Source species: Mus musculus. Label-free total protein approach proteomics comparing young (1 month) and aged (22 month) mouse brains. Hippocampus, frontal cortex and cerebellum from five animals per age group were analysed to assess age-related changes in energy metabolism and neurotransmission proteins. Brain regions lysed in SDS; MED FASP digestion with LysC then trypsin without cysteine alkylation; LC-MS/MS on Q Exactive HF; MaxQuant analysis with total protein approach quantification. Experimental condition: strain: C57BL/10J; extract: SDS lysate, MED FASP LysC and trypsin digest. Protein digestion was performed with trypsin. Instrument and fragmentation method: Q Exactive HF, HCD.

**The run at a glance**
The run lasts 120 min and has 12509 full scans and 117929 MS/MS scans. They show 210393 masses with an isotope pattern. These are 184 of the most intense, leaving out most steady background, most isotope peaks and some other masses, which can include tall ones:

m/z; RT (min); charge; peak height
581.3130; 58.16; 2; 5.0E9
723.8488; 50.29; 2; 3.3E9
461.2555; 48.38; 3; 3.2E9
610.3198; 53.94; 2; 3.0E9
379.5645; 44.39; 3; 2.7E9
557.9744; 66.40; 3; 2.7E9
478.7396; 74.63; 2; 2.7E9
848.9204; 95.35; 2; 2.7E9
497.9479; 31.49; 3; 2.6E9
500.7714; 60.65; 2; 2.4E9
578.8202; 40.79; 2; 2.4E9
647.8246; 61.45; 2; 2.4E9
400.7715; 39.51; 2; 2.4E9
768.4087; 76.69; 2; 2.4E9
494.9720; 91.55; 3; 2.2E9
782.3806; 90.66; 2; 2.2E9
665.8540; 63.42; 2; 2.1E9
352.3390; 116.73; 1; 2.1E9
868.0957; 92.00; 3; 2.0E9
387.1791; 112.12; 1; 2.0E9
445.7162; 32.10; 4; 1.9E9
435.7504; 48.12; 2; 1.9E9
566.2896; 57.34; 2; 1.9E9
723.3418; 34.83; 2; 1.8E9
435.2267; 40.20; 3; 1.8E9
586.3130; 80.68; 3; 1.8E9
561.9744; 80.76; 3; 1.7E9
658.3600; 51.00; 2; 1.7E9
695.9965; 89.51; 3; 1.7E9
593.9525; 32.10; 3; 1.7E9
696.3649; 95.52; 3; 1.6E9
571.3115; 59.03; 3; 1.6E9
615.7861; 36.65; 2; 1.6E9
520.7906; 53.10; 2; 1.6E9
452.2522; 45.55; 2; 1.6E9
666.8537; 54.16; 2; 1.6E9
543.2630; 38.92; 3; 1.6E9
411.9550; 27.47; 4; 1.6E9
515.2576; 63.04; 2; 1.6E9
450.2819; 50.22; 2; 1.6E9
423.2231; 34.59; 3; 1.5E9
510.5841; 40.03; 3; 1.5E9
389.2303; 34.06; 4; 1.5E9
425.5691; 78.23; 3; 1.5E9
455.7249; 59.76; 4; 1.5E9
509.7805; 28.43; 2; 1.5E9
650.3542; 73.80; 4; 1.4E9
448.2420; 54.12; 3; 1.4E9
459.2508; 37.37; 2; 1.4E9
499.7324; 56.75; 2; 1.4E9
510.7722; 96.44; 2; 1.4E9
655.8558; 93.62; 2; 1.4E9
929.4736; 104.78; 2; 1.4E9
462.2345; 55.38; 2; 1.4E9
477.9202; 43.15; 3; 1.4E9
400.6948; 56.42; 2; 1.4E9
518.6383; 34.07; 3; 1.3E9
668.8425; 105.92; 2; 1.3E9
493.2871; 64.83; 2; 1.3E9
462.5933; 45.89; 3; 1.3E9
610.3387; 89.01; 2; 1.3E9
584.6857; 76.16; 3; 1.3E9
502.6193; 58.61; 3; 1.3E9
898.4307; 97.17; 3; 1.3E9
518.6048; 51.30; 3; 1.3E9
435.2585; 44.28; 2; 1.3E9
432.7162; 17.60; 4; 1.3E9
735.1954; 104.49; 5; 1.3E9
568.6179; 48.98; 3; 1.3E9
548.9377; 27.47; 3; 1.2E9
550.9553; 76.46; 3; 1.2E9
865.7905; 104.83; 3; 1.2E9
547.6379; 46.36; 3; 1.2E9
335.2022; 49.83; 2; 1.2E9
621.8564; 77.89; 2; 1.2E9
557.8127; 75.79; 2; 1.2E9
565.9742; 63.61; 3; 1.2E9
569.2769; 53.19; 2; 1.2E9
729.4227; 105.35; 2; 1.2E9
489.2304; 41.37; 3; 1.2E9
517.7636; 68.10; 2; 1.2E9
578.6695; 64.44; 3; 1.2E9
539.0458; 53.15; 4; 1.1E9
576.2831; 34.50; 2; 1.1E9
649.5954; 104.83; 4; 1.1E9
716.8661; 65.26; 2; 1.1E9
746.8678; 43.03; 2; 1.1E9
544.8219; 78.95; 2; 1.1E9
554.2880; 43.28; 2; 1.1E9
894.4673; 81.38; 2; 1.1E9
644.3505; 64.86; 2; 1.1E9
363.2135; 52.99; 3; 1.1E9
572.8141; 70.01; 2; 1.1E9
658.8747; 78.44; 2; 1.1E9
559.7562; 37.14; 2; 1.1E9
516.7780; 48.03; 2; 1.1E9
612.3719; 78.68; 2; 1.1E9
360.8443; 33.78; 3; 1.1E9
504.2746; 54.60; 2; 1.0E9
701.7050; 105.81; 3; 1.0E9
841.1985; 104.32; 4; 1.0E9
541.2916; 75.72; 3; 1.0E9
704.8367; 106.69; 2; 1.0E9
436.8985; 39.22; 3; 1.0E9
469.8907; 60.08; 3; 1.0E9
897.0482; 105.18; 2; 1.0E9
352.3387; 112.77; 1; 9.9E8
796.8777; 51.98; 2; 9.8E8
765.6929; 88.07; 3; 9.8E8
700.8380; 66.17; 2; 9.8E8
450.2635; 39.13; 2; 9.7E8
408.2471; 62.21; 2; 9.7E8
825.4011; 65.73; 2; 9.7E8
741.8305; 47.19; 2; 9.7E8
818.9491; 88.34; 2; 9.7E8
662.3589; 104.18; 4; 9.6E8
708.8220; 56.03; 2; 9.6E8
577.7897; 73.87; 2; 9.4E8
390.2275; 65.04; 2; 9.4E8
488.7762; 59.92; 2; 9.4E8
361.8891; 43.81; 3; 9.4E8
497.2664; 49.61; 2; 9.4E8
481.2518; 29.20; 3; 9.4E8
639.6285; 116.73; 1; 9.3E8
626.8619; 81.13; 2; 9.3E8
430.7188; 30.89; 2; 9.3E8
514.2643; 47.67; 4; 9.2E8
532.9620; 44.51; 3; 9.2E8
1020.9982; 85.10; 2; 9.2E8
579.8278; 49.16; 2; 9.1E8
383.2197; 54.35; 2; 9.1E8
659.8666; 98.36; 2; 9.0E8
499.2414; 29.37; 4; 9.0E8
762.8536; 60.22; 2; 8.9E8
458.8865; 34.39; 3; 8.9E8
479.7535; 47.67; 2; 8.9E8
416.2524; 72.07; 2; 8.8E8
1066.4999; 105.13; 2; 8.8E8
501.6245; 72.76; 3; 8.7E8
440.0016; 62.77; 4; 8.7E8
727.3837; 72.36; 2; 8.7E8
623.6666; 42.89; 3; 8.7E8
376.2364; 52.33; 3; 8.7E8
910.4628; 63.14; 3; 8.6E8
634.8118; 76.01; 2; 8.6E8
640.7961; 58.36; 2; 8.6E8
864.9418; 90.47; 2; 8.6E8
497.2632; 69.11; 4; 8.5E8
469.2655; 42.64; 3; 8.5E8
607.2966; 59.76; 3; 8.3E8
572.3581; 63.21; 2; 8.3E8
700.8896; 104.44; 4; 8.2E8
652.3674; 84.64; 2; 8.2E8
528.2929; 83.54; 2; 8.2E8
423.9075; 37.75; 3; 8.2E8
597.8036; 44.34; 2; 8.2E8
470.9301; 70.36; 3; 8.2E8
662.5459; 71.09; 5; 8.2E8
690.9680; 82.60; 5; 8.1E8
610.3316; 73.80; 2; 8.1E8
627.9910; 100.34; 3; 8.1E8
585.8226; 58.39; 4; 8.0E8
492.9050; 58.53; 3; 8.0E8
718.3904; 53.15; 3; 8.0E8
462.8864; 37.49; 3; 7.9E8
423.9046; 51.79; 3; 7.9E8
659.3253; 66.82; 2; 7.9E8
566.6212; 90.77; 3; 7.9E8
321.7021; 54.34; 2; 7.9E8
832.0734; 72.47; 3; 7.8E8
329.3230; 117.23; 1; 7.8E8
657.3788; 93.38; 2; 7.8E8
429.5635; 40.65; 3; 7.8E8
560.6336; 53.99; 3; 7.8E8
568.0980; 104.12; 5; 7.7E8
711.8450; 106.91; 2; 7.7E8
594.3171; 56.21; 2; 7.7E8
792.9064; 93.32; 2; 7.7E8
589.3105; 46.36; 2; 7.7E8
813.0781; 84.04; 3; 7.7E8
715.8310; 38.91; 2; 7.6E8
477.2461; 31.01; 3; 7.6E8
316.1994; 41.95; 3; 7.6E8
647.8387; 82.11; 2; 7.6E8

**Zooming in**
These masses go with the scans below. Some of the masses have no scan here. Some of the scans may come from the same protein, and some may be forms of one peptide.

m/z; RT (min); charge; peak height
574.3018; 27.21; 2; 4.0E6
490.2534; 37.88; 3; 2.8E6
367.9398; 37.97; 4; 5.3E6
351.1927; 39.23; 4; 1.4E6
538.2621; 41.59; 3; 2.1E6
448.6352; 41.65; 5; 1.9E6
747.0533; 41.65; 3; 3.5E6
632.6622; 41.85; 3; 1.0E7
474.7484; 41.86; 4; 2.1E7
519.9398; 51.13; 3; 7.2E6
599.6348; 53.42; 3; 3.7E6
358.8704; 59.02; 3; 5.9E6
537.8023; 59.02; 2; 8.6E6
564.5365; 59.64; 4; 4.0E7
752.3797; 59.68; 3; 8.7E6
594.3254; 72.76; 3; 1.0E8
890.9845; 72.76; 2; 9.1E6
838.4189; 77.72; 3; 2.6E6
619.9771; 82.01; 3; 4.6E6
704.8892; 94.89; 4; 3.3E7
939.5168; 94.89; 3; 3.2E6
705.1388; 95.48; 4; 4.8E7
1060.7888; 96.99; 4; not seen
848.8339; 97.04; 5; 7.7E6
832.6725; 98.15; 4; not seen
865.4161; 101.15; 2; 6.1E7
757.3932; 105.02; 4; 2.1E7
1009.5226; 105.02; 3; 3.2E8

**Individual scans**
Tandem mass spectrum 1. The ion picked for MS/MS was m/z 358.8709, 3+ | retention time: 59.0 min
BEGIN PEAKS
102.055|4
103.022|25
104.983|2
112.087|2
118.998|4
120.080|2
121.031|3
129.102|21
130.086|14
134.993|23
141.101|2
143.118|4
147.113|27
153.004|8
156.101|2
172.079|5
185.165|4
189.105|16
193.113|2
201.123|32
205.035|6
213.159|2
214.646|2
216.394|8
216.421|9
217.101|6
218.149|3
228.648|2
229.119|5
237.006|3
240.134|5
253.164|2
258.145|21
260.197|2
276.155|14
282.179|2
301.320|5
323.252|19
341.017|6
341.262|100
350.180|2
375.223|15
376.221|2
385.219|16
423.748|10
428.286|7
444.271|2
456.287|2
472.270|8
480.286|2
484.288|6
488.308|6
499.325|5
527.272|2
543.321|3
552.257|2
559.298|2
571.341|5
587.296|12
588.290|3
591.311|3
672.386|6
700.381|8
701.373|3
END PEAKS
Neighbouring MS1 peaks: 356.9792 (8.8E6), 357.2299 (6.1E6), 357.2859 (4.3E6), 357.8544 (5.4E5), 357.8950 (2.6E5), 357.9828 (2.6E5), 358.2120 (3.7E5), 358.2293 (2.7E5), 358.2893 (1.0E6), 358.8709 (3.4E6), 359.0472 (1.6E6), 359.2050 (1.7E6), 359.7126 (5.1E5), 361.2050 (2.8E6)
Suggested sequence: DIRVCLVEK, probability 0.99
Source protein: Electron transfer flavoprotein-ubiquinone oxidoreductase, mitochondrial (Etfdh, Q921G7)
Ions assigned:
imm(E) 102.055
imm(R-NH3) 112.087
y1-H2O 129.102
y1-NH3 130.086
y1 147.113
b3^2 193.113
a2 201.123
b2 229.119
y2-H2O 258.145
y2 276.155
y3 375.223
b3 385.219
y7^2 423.748
internal-IRVC 472.270
y8^2 480.286
b4 484.288
y4 488.308
a5 559.298
b5 587.296
y5 591.311
a6 672.386
b6 700.381

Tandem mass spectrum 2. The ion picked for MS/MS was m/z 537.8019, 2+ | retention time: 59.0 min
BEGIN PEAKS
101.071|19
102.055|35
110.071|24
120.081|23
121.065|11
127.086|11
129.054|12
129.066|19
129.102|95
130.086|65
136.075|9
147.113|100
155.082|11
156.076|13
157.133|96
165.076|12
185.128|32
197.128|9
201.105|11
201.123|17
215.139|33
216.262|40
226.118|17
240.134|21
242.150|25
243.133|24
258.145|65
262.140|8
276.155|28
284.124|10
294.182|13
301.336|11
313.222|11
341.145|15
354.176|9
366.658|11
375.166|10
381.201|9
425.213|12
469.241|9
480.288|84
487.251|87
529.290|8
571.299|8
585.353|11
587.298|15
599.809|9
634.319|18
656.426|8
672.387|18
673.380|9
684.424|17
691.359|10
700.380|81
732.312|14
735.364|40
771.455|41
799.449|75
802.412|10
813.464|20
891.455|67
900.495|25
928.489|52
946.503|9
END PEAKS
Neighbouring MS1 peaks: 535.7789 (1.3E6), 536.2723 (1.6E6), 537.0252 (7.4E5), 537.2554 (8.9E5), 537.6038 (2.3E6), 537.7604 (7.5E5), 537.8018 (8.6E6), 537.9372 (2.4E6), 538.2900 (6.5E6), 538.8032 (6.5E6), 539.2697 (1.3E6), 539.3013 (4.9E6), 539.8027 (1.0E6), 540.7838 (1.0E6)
The same neutral mass as scan 1, at another charge and at about the same time. The peaks in common include that scan's b5, b6, y1, y2 and y8^2.
Suggested sequence: DIRVCLVEK, probability 0.99
Source protein: Electron transfer flavoprotein-ubiquinone oxidoreductase, mitochondrial (Etfdh, Q921G7)
Ions assigned:
imm(E) 102.055
y1-H2O 129.102
y1-NH3 130.086
y1 147.113
a2 201.123
y2-H2O 258.145
y2 276.155
y8^2 480.288
p-NH3^2 529.290
b5 587.298
a6 672.387
b6 700.380
a7 771.455
b7 799.449
a8 900.495
b8 928.489

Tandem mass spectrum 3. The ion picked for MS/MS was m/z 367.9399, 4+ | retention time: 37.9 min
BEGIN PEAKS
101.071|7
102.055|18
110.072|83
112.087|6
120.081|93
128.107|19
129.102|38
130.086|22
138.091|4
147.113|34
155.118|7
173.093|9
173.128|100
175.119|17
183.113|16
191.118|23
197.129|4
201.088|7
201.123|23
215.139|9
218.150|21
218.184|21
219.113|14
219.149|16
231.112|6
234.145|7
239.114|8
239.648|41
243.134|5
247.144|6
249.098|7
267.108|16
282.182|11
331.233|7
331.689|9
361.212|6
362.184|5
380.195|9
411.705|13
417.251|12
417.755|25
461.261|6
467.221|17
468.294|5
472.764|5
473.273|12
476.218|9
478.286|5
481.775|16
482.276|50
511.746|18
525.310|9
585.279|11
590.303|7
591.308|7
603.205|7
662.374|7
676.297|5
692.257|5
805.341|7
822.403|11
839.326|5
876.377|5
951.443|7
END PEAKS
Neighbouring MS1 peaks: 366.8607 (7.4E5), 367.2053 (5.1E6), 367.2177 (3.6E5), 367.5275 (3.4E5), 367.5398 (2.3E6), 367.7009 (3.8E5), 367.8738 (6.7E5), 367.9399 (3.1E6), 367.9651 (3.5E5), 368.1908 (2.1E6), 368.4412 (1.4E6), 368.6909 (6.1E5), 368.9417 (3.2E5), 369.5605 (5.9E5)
Suggested sequence: VTVFAEGCHGHLAK, probability 0.99
Source protein: Electron transfer flavoprotein-ubiquinone oxidoreductase, mitochondrial (Etfdh, Q921G7)
Ions assigned:
imm(E) 102.055
imm(H) 110.072
imm(F) 120.081
y1-H2O 129.102
y1-NH3 130.086
y1 147.113
internal-AE-CO 173.093
a2 173.128
b2-H2O 183.113
internal-FA-CO 191.118
internal-AE 201.088
b2 201.123
y2 218.150
internal-FA 219.113
internal-VF-CO 219.149
internal-VF 247.144
b3-H2O 282.182
y3 331.233
y6^2 331.689
y8^2 411.705
y9-H2O^2 467.221
y4 468.294
y10^2 511.746
y5 525.310
y11^2 585.279
y6 662.374
y8 822.403
y9 951.443

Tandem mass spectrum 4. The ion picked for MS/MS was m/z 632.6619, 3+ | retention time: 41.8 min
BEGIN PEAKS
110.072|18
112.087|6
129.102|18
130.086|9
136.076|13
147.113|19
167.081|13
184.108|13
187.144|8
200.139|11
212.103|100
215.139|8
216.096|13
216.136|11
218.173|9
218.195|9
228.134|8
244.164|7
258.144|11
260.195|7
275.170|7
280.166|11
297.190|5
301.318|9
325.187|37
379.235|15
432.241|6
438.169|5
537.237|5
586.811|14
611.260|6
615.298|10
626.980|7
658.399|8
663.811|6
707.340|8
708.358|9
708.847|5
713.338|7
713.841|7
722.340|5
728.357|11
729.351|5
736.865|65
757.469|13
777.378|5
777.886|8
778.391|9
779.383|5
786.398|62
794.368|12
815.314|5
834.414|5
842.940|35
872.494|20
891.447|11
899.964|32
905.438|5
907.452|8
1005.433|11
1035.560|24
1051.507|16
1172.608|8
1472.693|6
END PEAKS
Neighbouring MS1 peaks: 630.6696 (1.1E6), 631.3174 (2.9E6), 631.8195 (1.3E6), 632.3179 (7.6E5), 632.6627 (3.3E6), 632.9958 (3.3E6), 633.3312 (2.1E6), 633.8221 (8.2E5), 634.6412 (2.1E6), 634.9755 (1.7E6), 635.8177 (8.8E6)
Suggested sequence: PNIVGNEHYDVARGVQK, probability 0.99
Source protein: ATP synthase F(1) complex catalytic subunit beta, mitochondrial (Atp5f1b, P56480)
Ions assigned:
imm(H) 110.072
imm(R-NH3) 112.087
y1-H2O 129.102
y1-NH3 130.086
imm(Y) 136.076
y1 147.113
a2 184.108
internal-NI-CO 200.139
b2 212.103
y4^2 216.136
internal-NI 228.134
y2-NH3 258.144
y2 275.170
a3 297.190
b3 325.187
y7^2 379.235
y10^2 586.811
p-NH3^3 626.980
y6 658.399
b7-NH3 707.340
y12^2 708.358
y13-NH3^2 728.357
y13^2 736.865
y7 757.469
y14-NH3^2 777.886
y14-NH3^2 isotope 778.391
y14^2 786.398
y15^2 842.940
y8 872.494
y16-NH3^2 891.447
y16^2 899.964
y9 1035.560
y10 1172.608

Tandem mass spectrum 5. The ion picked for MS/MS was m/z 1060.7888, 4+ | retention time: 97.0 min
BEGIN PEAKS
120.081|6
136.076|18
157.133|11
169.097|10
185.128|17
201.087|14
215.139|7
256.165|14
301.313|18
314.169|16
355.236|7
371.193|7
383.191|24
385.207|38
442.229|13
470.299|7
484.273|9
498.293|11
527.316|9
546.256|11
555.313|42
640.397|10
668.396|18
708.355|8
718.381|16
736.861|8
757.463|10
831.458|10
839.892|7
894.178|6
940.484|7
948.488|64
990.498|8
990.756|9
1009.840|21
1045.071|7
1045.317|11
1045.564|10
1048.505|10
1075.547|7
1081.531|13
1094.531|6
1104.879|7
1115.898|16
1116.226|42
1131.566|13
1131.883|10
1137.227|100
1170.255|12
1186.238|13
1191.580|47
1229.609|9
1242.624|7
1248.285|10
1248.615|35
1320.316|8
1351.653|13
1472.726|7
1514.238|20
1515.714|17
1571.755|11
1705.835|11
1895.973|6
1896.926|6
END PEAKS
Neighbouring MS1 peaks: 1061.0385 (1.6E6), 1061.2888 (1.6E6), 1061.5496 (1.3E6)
Against scan 4, the neutral mass is about 2344.16 Da heavier. The peaks in common include scan 4's y7, y12^2 and y13^2.
Suggested sequence: AIAELGIYPAVDPLDSTSRIM(+15.99)DPNIVGNEHYDVARGVQK, probability 0.90
Source protein: ATP synthase F(1) complex catalytic subunit beta, mitochondrial (Atp5f1b, P56480)
Ions assigned:
imm(Y) 136.076
a2 157.133
internal-PA 169.097
b2 185.128
internal-AE 201.087
b3 256.165
internal-IAE 314.169
internal-AELG 371.193
internal-PAVD 383.191
b4 385.207
a5 470.299
b5 498.293
a6 527.316
b6 555.313
a7 640.397
b7 668.396
y12^2 708.355
y13^2 736.861
y7 757.463
b8 831.458
y17^2 948.488
y27^3 1009.840
y30^3 1104.879
y31^3 1137.227
y32^3 1191.580
y34^3 1248.285
y22-H2O^2 1248.615
y24^2 1351.653
y13 1472.726
y27^2 1514.238
y28^2 1571.755
y17 1895.973
b35-NH3^2 1896.926

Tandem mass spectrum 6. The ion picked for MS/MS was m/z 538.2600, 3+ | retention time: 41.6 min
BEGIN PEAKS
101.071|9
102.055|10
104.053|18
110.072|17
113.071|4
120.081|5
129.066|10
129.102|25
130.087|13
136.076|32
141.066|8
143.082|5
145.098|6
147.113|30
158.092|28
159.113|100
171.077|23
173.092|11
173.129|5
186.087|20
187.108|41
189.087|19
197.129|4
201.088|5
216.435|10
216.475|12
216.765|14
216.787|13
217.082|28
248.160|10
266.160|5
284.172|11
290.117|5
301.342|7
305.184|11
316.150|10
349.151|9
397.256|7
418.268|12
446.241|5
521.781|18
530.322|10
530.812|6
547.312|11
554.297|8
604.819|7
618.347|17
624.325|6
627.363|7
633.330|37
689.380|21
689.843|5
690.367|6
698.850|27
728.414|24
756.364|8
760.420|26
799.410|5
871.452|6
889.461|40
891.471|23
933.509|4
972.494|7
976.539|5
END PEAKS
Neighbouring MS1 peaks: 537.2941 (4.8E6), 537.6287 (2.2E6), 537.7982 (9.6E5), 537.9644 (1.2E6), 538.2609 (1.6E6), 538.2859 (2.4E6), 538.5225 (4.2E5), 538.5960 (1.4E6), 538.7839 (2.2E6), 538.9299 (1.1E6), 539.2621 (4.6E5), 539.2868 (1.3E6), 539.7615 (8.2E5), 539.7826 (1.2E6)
Suggested sequence: TDMGTMQERITTTK, probability 0.99
Source protein: ATP synthase F(1) complex catalytic subunit beta, mitochondrial (Atp5f1b, P56480)
Ions assigned:
imm(Q) 101.071
imm(E) 102.055
imm(M) 104.053
y1-H2O 129.102
y1-NH3 130.087
y1 147.113
a2 189.087
b2 217.082
y2 248.160
internal-MGT 290.117
y9^2 554.297
y10^2 604.819
y11-H2O^2 624.325
y11^2 633.330
y12-H2O^2 689.843
y12^2 698.850
y13^2 756.364
y8 976.539

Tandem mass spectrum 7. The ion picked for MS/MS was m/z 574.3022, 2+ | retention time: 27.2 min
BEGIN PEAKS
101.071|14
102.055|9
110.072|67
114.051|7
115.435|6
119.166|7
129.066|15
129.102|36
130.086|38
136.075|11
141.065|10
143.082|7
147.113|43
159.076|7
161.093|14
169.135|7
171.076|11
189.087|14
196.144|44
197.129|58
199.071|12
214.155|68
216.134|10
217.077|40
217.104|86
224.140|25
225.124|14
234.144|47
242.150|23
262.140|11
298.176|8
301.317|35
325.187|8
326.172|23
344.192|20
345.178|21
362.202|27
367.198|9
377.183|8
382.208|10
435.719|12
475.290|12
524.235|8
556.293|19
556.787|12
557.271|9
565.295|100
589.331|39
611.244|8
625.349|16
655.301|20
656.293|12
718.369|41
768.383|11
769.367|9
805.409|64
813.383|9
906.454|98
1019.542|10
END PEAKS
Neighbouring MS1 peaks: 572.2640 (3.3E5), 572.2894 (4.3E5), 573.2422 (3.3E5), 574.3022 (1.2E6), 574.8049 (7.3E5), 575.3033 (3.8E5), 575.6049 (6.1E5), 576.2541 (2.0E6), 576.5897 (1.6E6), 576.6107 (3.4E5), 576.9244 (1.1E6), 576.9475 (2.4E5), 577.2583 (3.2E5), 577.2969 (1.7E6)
Suggested sequence: QLTSENLQSK, probability 0.99
Source protein: Electron transfer flavoprotein-ubiquinone oxidoreductase, mitochondrial (Etfdh, Q921G7)
Ions assigned:
a1 101.071
imm(E) 102.055
y1-H2O 129.102
y1-NH3 130.086
y1 147.113
internal-TS-CO 161.093
internal-TS-H2O 171.076
internal-TS 189.087
a2 214.155
y2-H2O 216.134
b2-H2O 224.140
b2-NH3 225.124
y2 234.144
b2 242.150
b3-H2O 325.187
b3-NH3 326.172
y3-H2O 344.192
y3-NH3 345.178
y3 362.202
y4 475.290
p-H2O^2 565.295
y5 589.331
b6-H2O 655.301
b6-NH3 656.293
y6 718.369
b7-H2O 768.383
b7-NH3 769.367
y7 805.409
y8 906.454
y9 1019.542

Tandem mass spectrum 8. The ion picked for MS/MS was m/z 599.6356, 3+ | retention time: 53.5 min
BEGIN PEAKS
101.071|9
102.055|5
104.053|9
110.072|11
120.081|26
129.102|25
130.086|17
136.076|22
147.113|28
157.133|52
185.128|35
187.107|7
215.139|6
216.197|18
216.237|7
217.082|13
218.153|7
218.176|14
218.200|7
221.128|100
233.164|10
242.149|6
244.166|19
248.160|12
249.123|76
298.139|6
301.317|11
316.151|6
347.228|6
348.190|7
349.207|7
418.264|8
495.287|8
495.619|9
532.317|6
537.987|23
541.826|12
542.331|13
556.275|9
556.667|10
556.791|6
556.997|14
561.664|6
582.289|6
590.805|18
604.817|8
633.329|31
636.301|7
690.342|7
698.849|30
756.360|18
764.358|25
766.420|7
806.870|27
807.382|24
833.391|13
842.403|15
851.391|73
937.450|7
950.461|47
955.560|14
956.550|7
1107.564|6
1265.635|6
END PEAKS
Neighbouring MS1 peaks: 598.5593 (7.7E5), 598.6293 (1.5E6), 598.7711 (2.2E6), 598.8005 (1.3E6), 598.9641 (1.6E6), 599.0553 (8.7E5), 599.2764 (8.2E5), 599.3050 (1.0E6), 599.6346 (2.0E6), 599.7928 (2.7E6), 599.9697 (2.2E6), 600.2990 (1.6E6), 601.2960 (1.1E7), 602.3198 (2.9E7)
Against scan 6, the neutral mass is about 184.13 Da heavier. The peaks in common include scan 6's y1, y2, y10^2, y11^2, y12^2 and y13^2.
Suggested sequence: LATDMGTMQERITTTK, probability 0.99
Source protein: ATP synthase F(1) complex catalytic subunit beta, mitochondrial (Atp5f1b, P56480)
Ions assigned:
imm(Q) 101.071
imm(E) 102.055
imm(M) 104.053
y1-H2O 129.102
y1-NH3 130.086
y1 147.113
a2 157.133
b2 185.128
y2 248.160
y3 349.207
y10^2 604.817
y11^2 633.329
y12-NH3^2 690.342
y12^2 698.849
y13^2 756.360
y15-H2O^2 833.391
y15^2 842.403
y9 1107.564
y11 1265.635

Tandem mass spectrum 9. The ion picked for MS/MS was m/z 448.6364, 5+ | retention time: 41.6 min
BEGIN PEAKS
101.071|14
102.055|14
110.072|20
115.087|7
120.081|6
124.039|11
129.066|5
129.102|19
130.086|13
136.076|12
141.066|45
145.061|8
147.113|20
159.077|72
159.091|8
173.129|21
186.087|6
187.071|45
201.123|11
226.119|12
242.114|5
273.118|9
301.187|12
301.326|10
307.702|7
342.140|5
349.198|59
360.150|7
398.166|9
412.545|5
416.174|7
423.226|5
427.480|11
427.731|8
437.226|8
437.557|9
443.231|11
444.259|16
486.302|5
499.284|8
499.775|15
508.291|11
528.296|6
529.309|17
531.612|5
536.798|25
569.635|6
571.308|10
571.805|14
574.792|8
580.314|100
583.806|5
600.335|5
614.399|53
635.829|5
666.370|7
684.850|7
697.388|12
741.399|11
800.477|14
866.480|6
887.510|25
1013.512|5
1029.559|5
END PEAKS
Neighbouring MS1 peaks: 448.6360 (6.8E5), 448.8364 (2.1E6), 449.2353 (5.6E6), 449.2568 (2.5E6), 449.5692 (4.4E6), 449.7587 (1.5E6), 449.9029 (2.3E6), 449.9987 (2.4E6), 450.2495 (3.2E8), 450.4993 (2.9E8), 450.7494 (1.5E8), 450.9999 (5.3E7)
Suggested sequence: SSTSAVPQITTHYTVHPREK, probability 0.99
Source protein: Electron transfer flavoprotein-ubiquinone oxidoreductase, mitochondrial (Etfdh, Q921G7)
Ions assigned:
imm(Q) 101.071
imm(E) 102.055
imm(H) 110.072
y1-H2O 129.102
y1-NH3 130.086
imm(Y) 136.076
y1 147.113
b5-H2O 416.174
y10^3 423.226
y4 529.309
y14^3 569.635
y9-H2O^2 574.792
y9^2 583.806
y5 666.370
y11^2 684.850
y12^2 741.399
y7 866.480
y8 1029.559

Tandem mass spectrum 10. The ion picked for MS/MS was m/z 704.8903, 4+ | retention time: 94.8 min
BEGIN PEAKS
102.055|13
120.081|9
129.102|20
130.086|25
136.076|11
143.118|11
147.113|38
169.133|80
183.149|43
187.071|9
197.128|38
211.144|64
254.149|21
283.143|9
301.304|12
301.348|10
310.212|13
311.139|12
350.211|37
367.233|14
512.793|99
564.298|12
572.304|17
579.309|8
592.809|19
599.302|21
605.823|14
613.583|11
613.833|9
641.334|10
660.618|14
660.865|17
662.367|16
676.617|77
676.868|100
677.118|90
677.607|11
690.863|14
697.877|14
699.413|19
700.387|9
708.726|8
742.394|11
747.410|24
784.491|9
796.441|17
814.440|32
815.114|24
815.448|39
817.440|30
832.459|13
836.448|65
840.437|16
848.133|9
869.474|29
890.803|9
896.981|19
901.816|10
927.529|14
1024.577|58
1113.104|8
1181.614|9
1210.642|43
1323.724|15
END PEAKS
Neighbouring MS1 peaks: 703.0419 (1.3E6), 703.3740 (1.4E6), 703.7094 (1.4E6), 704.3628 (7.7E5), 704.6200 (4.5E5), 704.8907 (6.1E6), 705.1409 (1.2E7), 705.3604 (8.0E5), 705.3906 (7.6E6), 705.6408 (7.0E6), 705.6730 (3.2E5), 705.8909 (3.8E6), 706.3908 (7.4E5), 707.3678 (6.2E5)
Suggested sequence: IPVGPETLGRIM(+15.99)NVIGEPIDERGPIK, probability 0.99
Source protein: ATP synthase F(1) complex catalytic subunit beta, mitochondrial (Atp5f1b, P56480)
Ions assigned:
imm(E) 102.055
y1-H2O 129.102
y1-NH3 130.086
y1 147.113
internal-PV-CO 169.133
a2 183.149
internal-GE 187.071
internal-PV 197.128
b2 211.144
internal-PVG 254.149
b3 310.212
y6^2 350.211
b4 367.233
y9^2 512.793
y11^2 605.823
y12^2 662.367
y25^4 676.617
y25^4 isotope 676.868
y25^4 2nd isotope 677.118
b13^2 697.877
y6 699.413
p-H2O^4 700.387
b14^2 747.410
y7 814.440
y22^3 817.440
b16^2 832.459
y23^3 836.448
y24^3 869.474
b17^2 896.981
y25^3 901.816
y8 927.529
y9 1024.577
y11 1210.642
y12 1323.724

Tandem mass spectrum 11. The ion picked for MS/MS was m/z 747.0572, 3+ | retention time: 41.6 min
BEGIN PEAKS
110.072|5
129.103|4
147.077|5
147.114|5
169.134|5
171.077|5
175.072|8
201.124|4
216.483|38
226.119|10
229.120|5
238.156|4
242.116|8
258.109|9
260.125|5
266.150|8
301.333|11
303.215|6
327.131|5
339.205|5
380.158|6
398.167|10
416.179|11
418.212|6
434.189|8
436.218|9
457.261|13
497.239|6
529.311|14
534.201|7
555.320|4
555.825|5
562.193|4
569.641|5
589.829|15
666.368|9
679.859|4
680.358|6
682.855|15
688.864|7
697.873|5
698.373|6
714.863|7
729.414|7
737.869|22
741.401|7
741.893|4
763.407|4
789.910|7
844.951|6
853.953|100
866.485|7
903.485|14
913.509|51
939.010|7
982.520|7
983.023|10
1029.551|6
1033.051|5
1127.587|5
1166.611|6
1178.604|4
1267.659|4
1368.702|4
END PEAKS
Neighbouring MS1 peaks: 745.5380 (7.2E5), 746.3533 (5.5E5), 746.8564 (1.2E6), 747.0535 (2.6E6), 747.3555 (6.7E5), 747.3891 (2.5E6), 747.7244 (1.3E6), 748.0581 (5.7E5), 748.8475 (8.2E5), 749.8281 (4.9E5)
Same neutral mass as scan 9, in a different charge state and at about the same time. The peaks in common include scan 9's y1, y4, y5, y7, y8 and y12^2.
Suggested sequence: SSTSAVPQITTHYTVHPREK, probability 0.99
Source protein: Electron transfer flavoprotein-ubiquinone oxidoreductase, mitochondrial (Etfdh, Q921G7)
Ions assigned:
imm(H) 110.072
y1-H2O 129.103
a2 147.077
y1 147.114
b2 175.072
internal-TV 201.124
internal-PQ 226.119
internal-TSA-H2O 242.116
b3-H2O 258.109
internal-TSA 260.125
internal-PQI 339.205
b5-H2O 416.179
b5 434.189
y4 529.311
y5 666.368
b14^2 737.869
y12^2 741.401
y14-H2O^2 844.951
y14^2 853.953
y7 866.485
y15^2 903.485
y16^2 939.010
b18^2 982.520
b18^2 isotope 983.023
y8 1029.551
y18^2 1033.051
y9 1166.611
y10 1267.659
y11 1368.702

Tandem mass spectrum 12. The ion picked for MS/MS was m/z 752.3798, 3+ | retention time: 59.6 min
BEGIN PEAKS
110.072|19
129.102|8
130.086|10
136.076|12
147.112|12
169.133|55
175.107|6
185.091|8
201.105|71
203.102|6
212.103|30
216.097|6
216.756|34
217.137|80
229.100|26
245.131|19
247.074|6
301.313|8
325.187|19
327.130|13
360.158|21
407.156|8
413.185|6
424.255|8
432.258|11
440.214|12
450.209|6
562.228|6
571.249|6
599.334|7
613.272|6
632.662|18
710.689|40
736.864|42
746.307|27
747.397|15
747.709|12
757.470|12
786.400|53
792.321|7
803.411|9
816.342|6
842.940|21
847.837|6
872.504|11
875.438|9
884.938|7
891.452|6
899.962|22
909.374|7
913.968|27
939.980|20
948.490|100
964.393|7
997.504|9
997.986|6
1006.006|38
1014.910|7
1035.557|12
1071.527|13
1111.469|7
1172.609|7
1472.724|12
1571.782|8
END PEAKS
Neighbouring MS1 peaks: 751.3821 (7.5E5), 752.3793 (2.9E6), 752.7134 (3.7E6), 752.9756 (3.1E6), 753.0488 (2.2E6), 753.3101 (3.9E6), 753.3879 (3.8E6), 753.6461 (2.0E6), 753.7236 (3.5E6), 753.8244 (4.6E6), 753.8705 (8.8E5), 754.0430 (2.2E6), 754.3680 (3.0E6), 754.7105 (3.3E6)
Against scan 4, the neutral mass is about 359.15 Da heavier. Shared peaks include that scan's y7, y8, y9, y10, y13^2, y14^2, y15^2 and y16^2. Shifted by that mass: scan 4's b2 to 571.249 (b5 here).
Suggested sequence: IMDPNIVGNEHYDVARGVQK, probability 0.99
Source protein: ATP synthase F(1) complex catalytic subunit beta, mitochondrial (Atp5f1b, P56480)
Ions assigned:
imm(H) 110.072
y1-H2O 129.102
y1-NH3 130.086
imm(Y) 136.076
y1 147.112
internal-PN 212.103
a2 217.137
b2 245.131
internal-MD 247.074
internal-PNI 325.187
internal-DPN 327.130
b3 360.158
internal-PNIV 424.255
internal-DPNI 440.214
b5 571.249
y17^3 632.662
y13^2 736.864
y7 757.470
y14^2 786.400
y15^2 842.940
y8 872.504
y16-NH3^2 891.452
y16^2 899.962
y17-NH3^2 939.980
y17^2 948.490
y18^2 1006.006
y9 1035.557
y19^2 1071.527
y10 1172.609
y13 1472.724
y14 1571.782

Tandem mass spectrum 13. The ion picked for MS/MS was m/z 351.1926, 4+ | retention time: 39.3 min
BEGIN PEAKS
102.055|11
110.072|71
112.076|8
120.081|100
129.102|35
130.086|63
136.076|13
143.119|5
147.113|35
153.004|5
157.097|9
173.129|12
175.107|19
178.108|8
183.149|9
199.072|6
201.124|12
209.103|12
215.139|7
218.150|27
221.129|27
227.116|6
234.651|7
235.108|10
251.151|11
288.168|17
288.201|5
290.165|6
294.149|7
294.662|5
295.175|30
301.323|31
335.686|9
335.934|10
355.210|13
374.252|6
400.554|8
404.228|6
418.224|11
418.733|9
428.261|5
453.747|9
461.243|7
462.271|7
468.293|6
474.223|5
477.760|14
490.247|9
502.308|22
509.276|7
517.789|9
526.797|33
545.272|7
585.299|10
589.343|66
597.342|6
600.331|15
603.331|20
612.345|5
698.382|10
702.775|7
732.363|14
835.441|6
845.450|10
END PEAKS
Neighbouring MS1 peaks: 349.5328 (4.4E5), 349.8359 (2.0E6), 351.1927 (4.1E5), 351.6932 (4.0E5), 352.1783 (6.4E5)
Suggested sequence: TTFERGLELHAK, probability 0.99
Source protein: Electron transfer flavoprotein-ubiquinone oxidoreductase, mitochondrial (Etfdh, Q921G7)
Ions assigned:
imm(E) 102.055
imm(H) 110.072
imm(F) 120.081
y1-H2O 129.102
y1-NH3 130.086
y1 147.113
a2 175.107
y3^2 178.108
y2-NH3 201.124
internal-HA 209.103
y2 218.150
y4^2 234.651
internal-LH 251.151
y5-H2O^2 290.165
y3 355.210
y10^3 400.554
y8^2 462.271
y4 468.293
y9-H2O^2 517.789
y9^2 526.797
y5 597.342
y10^2 600.331

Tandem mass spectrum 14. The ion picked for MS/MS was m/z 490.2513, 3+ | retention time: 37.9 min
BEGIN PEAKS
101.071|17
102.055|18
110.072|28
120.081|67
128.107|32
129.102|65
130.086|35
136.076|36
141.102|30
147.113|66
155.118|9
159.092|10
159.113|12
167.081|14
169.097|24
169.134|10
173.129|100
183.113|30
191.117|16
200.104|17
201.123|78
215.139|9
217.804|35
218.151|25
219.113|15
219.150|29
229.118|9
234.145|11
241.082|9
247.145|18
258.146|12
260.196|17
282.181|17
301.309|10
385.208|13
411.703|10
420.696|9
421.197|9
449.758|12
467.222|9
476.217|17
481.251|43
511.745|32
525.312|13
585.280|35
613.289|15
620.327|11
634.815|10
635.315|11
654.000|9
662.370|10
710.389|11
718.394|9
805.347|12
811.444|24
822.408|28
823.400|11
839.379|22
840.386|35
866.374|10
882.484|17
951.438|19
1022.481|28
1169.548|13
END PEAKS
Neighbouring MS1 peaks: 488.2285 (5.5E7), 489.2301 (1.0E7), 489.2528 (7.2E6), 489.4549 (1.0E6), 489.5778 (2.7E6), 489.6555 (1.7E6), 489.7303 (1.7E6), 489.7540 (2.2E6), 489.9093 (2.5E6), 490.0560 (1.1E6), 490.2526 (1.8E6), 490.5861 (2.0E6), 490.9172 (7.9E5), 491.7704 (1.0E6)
Same neutral mass as scan 3, in a different charge state and at about the same time. Shared peaks include that scan's y2, y5, y6, y8, y8^2, y9, y10^2 and y11^2.
Suggested sequence: VTVFAEGCHGHLAK, probability 0.99
Source protein: Electron transfer flavoprotein-ubiquinone oxidoreductase, mitochondrial (Etfdh, Q921G7)
Ions assigned:
imm(E) 102.055
imm(H) 110.072
imm(F) 120.081
y1-H2O 129.102
y1-NH3 130.086
y1 147.113
a2 173.129
b2-H2O 183.113
internal-FA-CO 191.117
b2 201.123
y2 218.151
internal-FA 219.113
internal-VF-CO 219.150
internal-VF 247.145
b3-H2O 282.181
y8^2 411.703
y9-H2O^2 467.222
y10^2 511.745
y5 525.312
y11^2 585.280
y12^2 634.815
y12^2 isotope 635.315
y6 662.370
y8 822.408
y9 951.438
y10 1022.481
y11 1169.548

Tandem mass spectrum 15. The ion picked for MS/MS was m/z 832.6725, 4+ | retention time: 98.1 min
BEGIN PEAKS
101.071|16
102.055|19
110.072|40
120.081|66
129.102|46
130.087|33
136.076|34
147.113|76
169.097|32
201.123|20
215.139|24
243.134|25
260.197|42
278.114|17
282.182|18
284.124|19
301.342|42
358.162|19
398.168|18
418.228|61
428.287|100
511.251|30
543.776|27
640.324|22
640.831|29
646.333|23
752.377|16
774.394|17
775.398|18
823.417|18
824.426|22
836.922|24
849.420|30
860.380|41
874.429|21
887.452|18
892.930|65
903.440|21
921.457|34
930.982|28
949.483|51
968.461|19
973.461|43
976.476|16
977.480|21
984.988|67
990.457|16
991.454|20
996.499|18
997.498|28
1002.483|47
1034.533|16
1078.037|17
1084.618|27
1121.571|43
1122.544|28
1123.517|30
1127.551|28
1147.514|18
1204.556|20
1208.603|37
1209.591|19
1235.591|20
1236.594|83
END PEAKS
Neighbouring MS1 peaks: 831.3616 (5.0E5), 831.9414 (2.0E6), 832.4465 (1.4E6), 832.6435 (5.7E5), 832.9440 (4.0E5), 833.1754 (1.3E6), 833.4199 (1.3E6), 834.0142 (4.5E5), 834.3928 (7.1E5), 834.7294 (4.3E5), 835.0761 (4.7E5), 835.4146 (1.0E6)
Suggested sequence: PDGQISFDLLSSVALSGTNHEHDQPAHLTLK, probability 0.90
Source protein: Electron transfer flavoprotein-ubiquinone oxidoreductase, mitochondrial (Etfdh, Q921G7)
Ions assigned:
imm(Q) 101.071
imm(E) 102.055
imm(H) 110.072
imm(F) 120.081
y1-H2O 129.102
y1-NH3 130.087
y1 147.113
y2 260.197
b4 398.168
b5 511.251
y15^2 849.420
b8 860.380
y16^2 892.930
y17^2 949.483
b9 973.461
y18-NH3^2 976.476
y18^2 984.988
y19^2 1034.533
y20^2 1078.037
y21^2 1121.571

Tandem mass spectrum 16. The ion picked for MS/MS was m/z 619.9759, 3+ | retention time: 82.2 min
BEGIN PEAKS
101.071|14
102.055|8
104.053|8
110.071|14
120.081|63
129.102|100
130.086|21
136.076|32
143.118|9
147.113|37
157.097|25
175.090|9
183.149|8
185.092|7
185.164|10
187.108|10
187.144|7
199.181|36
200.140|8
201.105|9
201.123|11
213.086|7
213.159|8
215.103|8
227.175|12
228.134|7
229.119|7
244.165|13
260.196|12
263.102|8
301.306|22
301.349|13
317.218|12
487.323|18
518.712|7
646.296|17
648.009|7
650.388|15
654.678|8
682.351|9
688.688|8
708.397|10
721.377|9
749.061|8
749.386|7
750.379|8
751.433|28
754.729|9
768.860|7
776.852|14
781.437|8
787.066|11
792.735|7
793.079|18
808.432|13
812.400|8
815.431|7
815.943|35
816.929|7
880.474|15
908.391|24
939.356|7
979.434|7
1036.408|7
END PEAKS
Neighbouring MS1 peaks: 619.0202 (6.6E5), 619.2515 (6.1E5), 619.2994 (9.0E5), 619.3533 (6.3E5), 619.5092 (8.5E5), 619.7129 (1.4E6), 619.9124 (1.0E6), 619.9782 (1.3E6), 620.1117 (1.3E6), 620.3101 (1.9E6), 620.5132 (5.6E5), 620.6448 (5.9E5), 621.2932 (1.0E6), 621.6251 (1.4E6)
Suggested sequence: FDLRASCDAQTYGIGLK, probability 0.99
Source protein: Electron transfer flavoprotein-ubiquinone oxidoreductase, mitochondrial (Etfdh, Q921G7)
Ions assigned:
imm(Q) 101.071
imm(F) 120.081
y1-H2O 129.102
y1-NH3 130.086
imm(Y) 136.076
y1 147.113
internal-GIG 228.134
y5^2 244.165
y2 260.196
b2 263.102
y3 317.218
y5 487.323
y6 650.388
y7 751.433
b8 908.391
b9 979.434

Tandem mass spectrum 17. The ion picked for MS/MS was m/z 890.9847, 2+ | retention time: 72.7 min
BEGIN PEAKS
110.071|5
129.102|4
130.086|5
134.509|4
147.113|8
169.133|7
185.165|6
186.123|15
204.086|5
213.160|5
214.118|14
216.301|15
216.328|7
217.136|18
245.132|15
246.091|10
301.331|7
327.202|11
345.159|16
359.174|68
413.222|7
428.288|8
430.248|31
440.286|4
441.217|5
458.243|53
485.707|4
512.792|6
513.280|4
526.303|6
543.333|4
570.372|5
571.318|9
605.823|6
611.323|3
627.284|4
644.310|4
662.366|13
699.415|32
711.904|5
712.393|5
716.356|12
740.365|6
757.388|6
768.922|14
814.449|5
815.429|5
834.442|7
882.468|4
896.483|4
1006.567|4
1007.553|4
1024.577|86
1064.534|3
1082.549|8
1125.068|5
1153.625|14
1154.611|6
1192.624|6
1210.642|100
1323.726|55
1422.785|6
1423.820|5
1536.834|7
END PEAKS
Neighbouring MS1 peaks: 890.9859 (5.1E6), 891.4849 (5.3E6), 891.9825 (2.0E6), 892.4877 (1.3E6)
Relative to scan 10, this peptide measures about 1035.58 Da lighter. The peaks in common include scan 10's y1, y6, y9, y9^2, y11, y11^2, y12 and y12^2.
Suggested sequence: IMNVIGEPIDERGPIK, probability 0.99
Source protein: ATP synthase F(1) complex catalytic subunit beta, mitochondrial (Atp5f1b, P56480)
Ions assigned:
y1-H2O 129.102
y1-NH3 130.086
y1 147.113
internal-VI-CO 185.165
internal-NV-CO 186.123
internal-VI 213.160
internal-NV 214.118
a2 217.136
b2 245.132
internal-MN 246.091
internal-NVI 327.202
internal-MNV 345.159
b3 359.174
a4 430.248
b4-NH3 441.217
b4 458.243
y9^2 512.792
y5 570.372
y11^2 605.823
b6-NH3 611.323
y12^2 662.366
y6 699.415
y13^2 711.904
b7-NH3 740.365
b7 757.388
y14^2 768.922
y15^2 834.442
p-NH3^2 882.468
y9-H2O 1006.567
y9-NH3 1007.553
y9 1024.577
b10-H2O 1064.534
b10 1082.549
y10 1153.625
y11-H2O 1192.624
y11 1210.642
y12 1323.726
y13 1422.785
y14 1536.834

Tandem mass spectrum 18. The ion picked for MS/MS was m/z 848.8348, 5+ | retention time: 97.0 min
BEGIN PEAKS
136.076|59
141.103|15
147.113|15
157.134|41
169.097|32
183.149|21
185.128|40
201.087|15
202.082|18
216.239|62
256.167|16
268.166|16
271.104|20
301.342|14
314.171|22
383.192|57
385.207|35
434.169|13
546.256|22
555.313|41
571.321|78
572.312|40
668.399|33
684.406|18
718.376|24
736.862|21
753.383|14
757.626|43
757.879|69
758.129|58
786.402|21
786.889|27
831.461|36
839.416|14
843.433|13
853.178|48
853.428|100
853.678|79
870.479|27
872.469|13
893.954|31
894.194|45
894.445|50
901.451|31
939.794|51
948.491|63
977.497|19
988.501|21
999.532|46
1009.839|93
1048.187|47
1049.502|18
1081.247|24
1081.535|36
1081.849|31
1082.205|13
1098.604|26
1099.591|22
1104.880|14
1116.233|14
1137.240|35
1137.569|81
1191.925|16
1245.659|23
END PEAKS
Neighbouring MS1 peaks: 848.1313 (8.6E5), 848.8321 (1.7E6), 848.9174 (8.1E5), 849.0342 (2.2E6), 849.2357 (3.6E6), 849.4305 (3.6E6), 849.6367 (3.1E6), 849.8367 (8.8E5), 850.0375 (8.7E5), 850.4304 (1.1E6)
Same neutral mass as scan 5, in a different charge state and at about the same time. Shared peaks include that scan's b6, b7, b8, y13^2, y17^2, y27^3, y30^3 and y31^3.
Suggested sequence: AIAELGIYPAVDPLDSTSRIM(+15.99)DPNIVGNEHYDVARGVQK, probability 0.90
Source protein: ATP synthase F(1) complex catalytic subunit beta, mitochondrial (Atp5f1b, P56480)
Ions assigned:
imm(Y) 136.076
y1 147.113
a2 157.134
b2 185.128
b3 256.167
internal-PAV 268.166
internal-IAE 314.171
internal-PAVD 383.192
b4 385.207
b6 555.313
b7 668.399
y13^2 736.862
y14^2 786.402
b8 831.461
y24^3 901.451
y25^3 939.794
y17^2 948.491
y26^3 977.497
y27^3 1009.839
y28^3 1048.187
y30^3 1104.880
y31^3 1137.240
y31^3 isotope 1137.569
Apparently also in the isolation window: NSSYFVEWIPNNVK/2 at m/z 848.92, with b2 202.082, y5 571.321, y6 684.406, y7 870.479, y8 999.532, y10 1245.659

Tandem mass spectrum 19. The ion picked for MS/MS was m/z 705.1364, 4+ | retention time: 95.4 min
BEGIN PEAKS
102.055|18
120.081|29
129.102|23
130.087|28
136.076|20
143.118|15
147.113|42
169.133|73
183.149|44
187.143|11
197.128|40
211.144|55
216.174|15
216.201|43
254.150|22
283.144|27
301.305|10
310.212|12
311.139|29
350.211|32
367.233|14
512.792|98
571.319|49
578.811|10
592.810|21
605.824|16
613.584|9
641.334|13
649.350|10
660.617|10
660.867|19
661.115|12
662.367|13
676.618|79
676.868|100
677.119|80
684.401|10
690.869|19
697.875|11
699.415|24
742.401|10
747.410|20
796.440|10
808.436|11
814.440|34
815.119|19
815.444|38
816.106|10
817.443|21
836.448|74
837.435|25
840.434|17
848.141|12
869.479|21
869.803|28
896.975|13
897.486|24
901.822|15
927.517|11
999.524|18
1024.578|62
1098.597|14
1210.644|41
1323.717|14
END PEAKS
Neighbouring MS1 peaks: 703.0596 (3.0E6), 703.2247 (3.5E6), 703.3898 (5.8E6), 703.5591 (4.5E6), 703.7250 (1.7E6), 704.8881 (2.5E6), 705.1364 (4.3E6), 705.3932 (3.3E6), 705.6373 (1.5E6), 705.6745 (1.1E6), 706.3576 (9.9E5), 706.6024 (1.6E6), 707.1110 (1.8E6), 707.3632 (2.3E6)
Suggested sequence: IPVGPETLGRIM(+15.99)NVIGEPIDERGPIK via the M+1 peak, probability 0.85
Source protein: ATP synthase F(1) complex catalytic subunit beta, mitochondrial (Atp5f1b, P56480)
Ions assigned:
imm(E) 102.055
y1-H2O 129.102
y1-NH3 130.087
y1 147.113
internal-PV-CO 169.133
a2 183.149
internal-PV 197.128
b2 211.144
internal-PVG 254.150
b3 310.212
y6^2 350.211
b4 367.233
y9^2 512.792
y11^2 605.824
y12^2 662.367
y25^4 676.618
y25^4 isotope 676.868
y25^4 2nd isotope 677.119
b13^2 697.875
y6 699.415
b14^2 747.410
y7 814.440
y7 isotope 815.444
y22^3 817.443
y23^3 836.448
y25^3 901.822
y8 927.517
y9 1024.578
y11 1210.644
y12 1323.717

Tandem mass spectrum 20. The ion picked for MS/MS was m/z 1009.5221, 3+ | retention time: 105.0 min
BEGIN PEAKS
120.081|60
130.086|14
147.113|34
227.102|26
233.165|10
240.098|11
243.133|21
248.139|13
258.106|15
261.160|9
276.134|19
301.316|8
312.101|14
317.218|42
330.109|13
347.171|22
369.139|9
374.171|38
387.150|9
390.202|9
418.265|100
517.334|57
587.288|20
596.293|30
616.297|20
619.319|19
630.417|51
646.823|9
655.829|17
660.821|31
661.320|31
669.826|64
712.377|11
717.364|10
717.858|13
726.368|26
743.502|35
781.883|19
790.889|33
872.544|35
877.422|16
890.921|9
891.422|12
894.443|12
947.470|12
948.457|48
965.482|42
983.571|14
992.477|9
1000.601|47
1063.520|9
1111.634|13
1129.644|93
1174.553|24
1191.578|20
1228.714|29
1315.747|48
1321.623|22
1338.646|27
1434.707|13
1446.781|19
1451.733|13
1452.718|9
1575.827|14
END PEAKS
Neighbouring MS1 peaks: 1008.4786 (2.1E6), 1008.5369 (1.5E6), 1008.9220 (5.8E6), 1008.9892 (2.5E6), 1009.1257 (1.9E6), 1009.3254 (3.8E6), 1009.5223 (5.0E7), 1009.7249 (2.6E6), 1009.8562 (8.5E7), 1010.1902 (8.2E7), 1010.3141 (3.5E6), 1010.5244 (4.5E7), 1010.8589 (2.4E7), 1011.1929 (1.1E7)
Suggested sequence: QFAPIHAEAPEFIEMSVEQEILVTGIK, probability 0.99
Source protein: ATP synthase F(1) complex catalytic subunit beta, mitochondrial (Atp5f1b, P56480)
Ions assigned:
imm(F) 120.081
y1-NH3 130.086
y1 147.113
internal-PE 227.102
internal-FI-CO 233.165
internal-EQ-H2O 240.098
internal-IE 243.133
a2 248.139
internal-EQ 258.106
internal-FI 261.160
b2 276.134
y3 317.218
b3 347.171
internal-EQE-H2O 369.139
internal-PEF 374.171
internal-EQE 387.150
internal-EFI 390.202
y4 418.265
y5 517.334
b11-H2O^2 587.288
b11^2 596.293
internal-PEFIE 616.297
internal-PIHAEA 619.319
y6 630.417
b12-H2O^2 660.821
b12-H2O^2 isotope 661.320
b12^2 669.826
b13-H2O^2 717.364
b13-NH3^2 717.858
b13^2 726.368
y7 743.502
b14-H2O^2 781.883
b14^2 790.889
y8 872.544
b8-NH3 877.422
b16-H2O^2 890.921
b16-H2O^2 isotope 891.422
b8 894.443
b9-H2O 947.470
b9-NH3 948.457
b9 965.482
y9-NH3 983.571
y9 1000.601
y10-H2O 1111.634
y10 1129.644
b11-NH3 1174.553
b11 1191.578
y11 1228.714
y12 1315.747
b12-NH3 1321.623
b12 1338.646
b13-NH3 1434.707
y13 1446.781
b13 1451.733
y14 1575.827

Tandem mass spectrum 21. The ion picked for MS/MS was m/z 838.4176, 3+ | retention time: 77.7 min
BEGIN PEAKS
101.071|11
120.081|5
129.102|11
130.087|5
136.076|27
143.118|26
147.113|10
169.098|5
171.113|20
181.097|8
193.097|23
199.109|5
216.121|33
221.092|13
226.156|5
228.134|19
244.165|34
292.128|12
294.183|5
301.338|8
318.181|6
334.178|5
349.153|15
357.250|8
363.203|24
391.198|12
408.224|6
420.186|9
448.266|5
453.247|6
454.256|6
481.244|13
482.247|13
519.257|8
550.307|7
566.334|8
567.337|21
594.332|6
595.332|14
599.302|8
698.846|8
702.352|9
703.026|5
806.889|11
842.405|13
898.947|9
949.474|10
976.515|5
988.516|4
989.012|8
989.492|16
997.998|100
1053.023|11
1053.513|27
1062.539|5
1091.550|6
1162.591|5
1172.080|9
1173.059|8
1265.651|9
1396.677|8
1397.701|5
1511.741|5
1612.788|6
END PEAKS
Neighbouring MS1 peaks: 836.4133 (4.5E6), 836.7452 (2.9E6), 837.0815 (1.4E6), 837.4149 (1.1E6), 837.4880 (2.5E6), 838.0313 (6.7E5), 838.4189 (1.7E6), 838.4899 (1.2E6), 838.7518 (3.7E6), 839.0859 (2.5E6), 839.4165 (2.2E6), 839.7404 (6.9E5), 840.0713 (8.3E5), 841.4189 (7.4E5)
Compared with scan 8, the neutral mass is about 716.35 Da heavier. Recurring here: that scan's y1, y11, y12^2 and y15^2.
Suggested sequence: AVGYQPTLATDMGTMQERITTTK, probability 0.99
Source protein: ATP synthase F(1) complex catalytic subunit beta, mitochondrial (Atp5f1b, P56480)
Ions assigned:
imm(Q) 101.071
y1-H2O 129.102
y1-NH3 130.087
imm(Y) 136.076
a2 143.118
y1 147.113
b2 171.113
internal-PT-H2O 181.097
internal-GY-CO 193.097
internal-PT 199.109
internal-GY 221.092
b3 228.134
internal-YQ 292.128
internal-GYQ 349.153
a4 363.203
b4 391.198
b5 519.257
internal-PTLATD 599.302
y12^2 698.846
y14^2 806.889
y15^2 842.405
y16^2 898.947
y17^2 949.474
y18-NH3^2 989.492
y18^2 997.998
y19-H2O^2 1053.023
y19-NH3^2 1053.513
y21^2 1172.080
y11 1265.651
y12 1396.677

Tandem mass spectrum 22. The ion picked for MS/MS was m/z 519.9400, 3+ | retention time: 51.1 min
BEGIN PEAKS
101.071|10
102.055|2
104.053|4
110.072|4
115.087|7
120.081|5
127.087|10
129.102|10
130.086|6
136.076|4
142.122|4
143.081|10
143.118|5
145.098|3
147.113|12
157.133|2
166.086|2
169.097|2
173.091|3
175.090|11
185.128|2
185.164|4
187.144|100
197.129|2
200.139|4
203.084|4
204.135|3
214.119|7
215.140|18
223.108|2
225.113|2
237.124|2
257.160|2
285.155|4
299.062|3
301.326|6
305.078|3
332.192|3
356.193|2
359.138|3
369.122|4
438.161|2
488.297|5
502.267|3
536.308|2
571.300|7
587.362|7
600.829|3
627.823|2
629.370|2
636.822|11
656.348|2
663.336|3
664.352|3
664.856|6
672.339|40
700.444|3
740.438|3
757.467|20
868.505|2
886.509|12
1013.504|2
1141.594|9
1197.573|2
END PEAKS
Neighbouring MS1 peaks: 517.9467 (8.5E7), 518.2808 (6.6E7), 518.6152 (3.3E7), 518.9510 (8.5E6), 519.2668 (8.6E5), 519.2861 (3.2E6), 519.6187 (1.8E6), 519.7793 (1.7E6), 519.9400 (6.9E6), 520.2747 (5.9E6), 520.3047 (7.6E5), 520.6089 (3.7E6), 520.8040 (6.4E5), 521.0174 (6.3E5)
Suggested sequence: TIAMD(-18.01)GTEGLVRGQK, probability 0.55 or TIAMDGT(-18.01)EGLVRGQK, probability 0.30
Source protein: ATP synthase F(1) complex catalytic subunit beta, mitochondrial (Atp5f1b, P56480)
Ions assigned (best match):
imm(Q) 101.071
imm(E) 102.055
imm(M) 104.053
y1-H2O 129.102
y1-NH3 130.086
y1 147.113
internal-IA-CO 157.133
internal-AM-CO 175.090
internal-IA 185.128
a2 187.144
b2-H2O 197.129
internal-AM 203.084
b2 215.140
y2-H2O 257.160
y3 332.192
y4 488.297
y11^2 571.300
y5 587.362
y12^2 636.822
y13-H2O^2 663.336
y13^2 672.339
y6 700.444
y7-NH3 740.438
y7 757.467
y8-H2O 868.505
y8 886.509
y11 1141.594

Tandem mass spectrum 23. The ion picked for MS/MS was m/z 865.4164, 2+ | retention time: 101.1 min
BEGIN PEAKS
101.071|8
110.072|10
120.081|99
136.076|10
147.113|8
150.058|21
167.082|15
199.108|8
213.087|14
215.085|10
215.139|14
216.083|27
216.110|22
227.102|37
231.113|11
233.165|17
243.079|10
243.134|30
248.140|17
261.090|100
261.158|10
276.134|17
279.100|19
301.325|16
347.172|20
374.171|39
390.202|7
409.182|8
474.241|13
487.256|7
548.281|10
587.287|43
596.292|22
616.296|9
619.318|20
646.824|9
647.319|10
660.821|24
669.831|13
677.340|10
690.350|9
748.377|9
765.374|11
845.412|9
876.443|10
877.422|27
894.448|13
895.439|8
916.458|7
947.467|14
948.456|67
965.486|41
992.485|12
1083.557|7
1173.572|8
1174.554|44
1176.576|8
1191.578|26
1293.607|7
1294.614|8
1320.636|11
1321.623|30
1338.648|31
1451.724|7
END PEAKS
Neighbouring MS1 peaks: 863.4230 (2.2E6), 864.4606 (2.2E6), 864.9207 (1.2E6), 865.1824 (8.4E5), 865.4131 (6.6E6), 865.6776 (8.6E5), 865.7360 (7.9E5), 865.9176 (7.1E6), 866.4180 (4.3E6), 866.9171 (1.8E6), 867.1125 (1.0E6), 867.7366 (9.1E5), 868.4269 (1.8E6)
Compared with scan 20, this peptide measures about 1296.73 Da lighter. Recurring here: that scan's b3, b8, b9, b11, b11^2, b12, b12^2 and b13. Moved by the same mass: scan 20's y13 to 150.058 (y1 here), y14 to 279.100 (y2 here).
Suggested sequence: QFAPIHAEAPEFIEM, probability 0.99
Source protein: ATP synthase F(1) complex catalytic subunit beta, mitochondrial (Atp5f1b, P56480)
Ions assigned:
a1 101.071
imm(H) 110.072
imm(F) 120.081
y1 150.058
internal-PE-CO 199.108
internal-IE-CO 215.139
internal-PE 227.102
internal-FI-CO 233.165
internal-IE 243.134
a2 248.140
y2-H2O 261.090
internal-FI 261.158
b2 276.134
y2 279.100
b3 347.172
y3-H2O 374.171
internal-EFI 390.202
internal-HAEA 409.182
b9-H2O^2 474.241
internal-PEFI 487.256
internal-PIHAE 548.281
b11-H2O^2 587.287
b11^2 596.292
internal-PEFIE 616.296
internal-PIHAEA 619.318
b12-H2O^2 660.821
b12^2 669.831
b6-NH3 677.340
b7-NH3 748.377
b8-H2O 876.443
b8-NH3 877.422
b8 894.448
b9-H2O 947.467
b9-NH3 948.456
b9 965.486
b11-H2O 1173.572
b11-NH3 1174.554
b11 1191.578
b12-H2O 1320.636
b12-NH3 1321.623
b12 1338.648
b13 1451.724

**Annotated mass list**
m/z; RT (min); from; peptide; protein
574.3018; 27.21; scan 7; QLTSENLQSK; Etfdh
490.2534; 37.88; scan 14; VTVFAEGCHGHLAK; Etfdh
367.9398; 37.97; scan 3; VTVFAEGCHGHLAK; Etfdh
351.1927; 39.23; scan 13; TTFERGLELHAK; Etfdh
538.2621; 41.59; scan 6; TDMGTMQERITTTK; Atp5f1b
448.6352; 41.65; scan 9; SSTSAVPQITTHYTVHPREK; Etfdh
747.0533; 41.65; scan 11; SSTSAVPQITTHYTVHPREK; Etfdh
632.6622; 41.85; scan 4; PNIVGNEHYDVARGVQK; Atp5f1b
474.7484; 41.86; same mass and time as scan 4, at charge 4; PNIVGNEHYDVARGVQK; Atp5f1b
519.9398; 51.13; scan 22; TIAMD(-18.01)GTEGLVRGQK (site uncertain); Atp5f1b
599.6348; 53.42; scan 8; LATDMGTMQERITTTK; Atp5f1b
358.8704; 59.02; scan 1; DIRVCLVEK; Etfdh
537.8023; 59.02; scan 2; DIRVCLVEK; Etfdh
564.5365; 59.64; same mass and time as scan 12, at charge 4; IMDPNIVGNEHYDVARGVQK; Atp5f1b
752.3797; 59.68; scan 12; IMDPNIVGNEHYDVARGVQK; Atp5f1b
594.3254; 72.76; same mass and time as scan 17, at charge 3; IMNVIGEPIDERGPIK; Atp5f1b
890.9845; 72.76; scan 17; IMNVIGEPIDERGPIK; Atp5f1b
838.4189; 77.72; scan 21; AVGYQPTLATDMGTMQERITTTK; Atp5f1b
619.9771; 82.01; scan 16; FDLRASCDAQTYGIGLK; Etfdh
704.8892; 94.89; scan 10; IPVGPETLGRIM(+15.99)NVIGEPIDERGPIK; Atp5f1b
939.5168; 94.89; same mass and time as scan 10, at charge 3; IPVGPETLGRIM(+15.99)NVIGEPIDERGPIK; Atp5f1b
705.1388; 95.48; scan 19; IPVGPETLGRIM(+15.99)NVIGEPIDERGPIK via the M+1 peak; Atp5f1b
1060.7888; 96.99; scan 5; AIAELGIYPAVDPLDSTSRIM(+15.99)DPNIVGNEHYDVARGVQK; Atp5f1b
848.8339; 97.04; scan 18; AIAELGIYPAVDPLDSTSRIM(+15.99)DPNIVGNEHYDVARGVQK; Atp5f1b
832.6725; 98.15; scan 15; PDGQISFDLLSSVALSGTNHEHDQPAHLTLK; Etfdh
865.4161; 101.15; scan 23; QFAPIHAEAPEFIEM; Atp5f1b
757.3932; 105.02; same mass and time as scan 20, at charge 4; QFAPIHAEAPEFIEMSVEQEILVTGIK; Atp5f1b
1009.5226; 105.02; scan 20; QFAPIHAEAPEFIEMSVEQEILVTGIK; Atp5f1b

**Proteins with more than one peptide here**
- Scans 1, 2, 3, 7, 9, 11, 13, 14, 15 and 16: 7 peptides of Electron transfer flavoprotein-ubiquinone oxidoreductase, mitochondrial (Etfdh, Q921G7). These scans cover residues 33-52, 96-104, 228-253, 259-275, 416-425 and 509-539 of its 616 residues.
- Scans 4, 5, 6, 8, 10, 12, 17, 18, 19, 20, 21, 22 and 23: 11 peptides of ATP synthase F(1) complex catalytic subunit beta, mitochondrial (Atp5f1b, P56480). These scans cover residues 110-124, 134-159, 162-188, 328-350 and 388-426 of its 529 residues.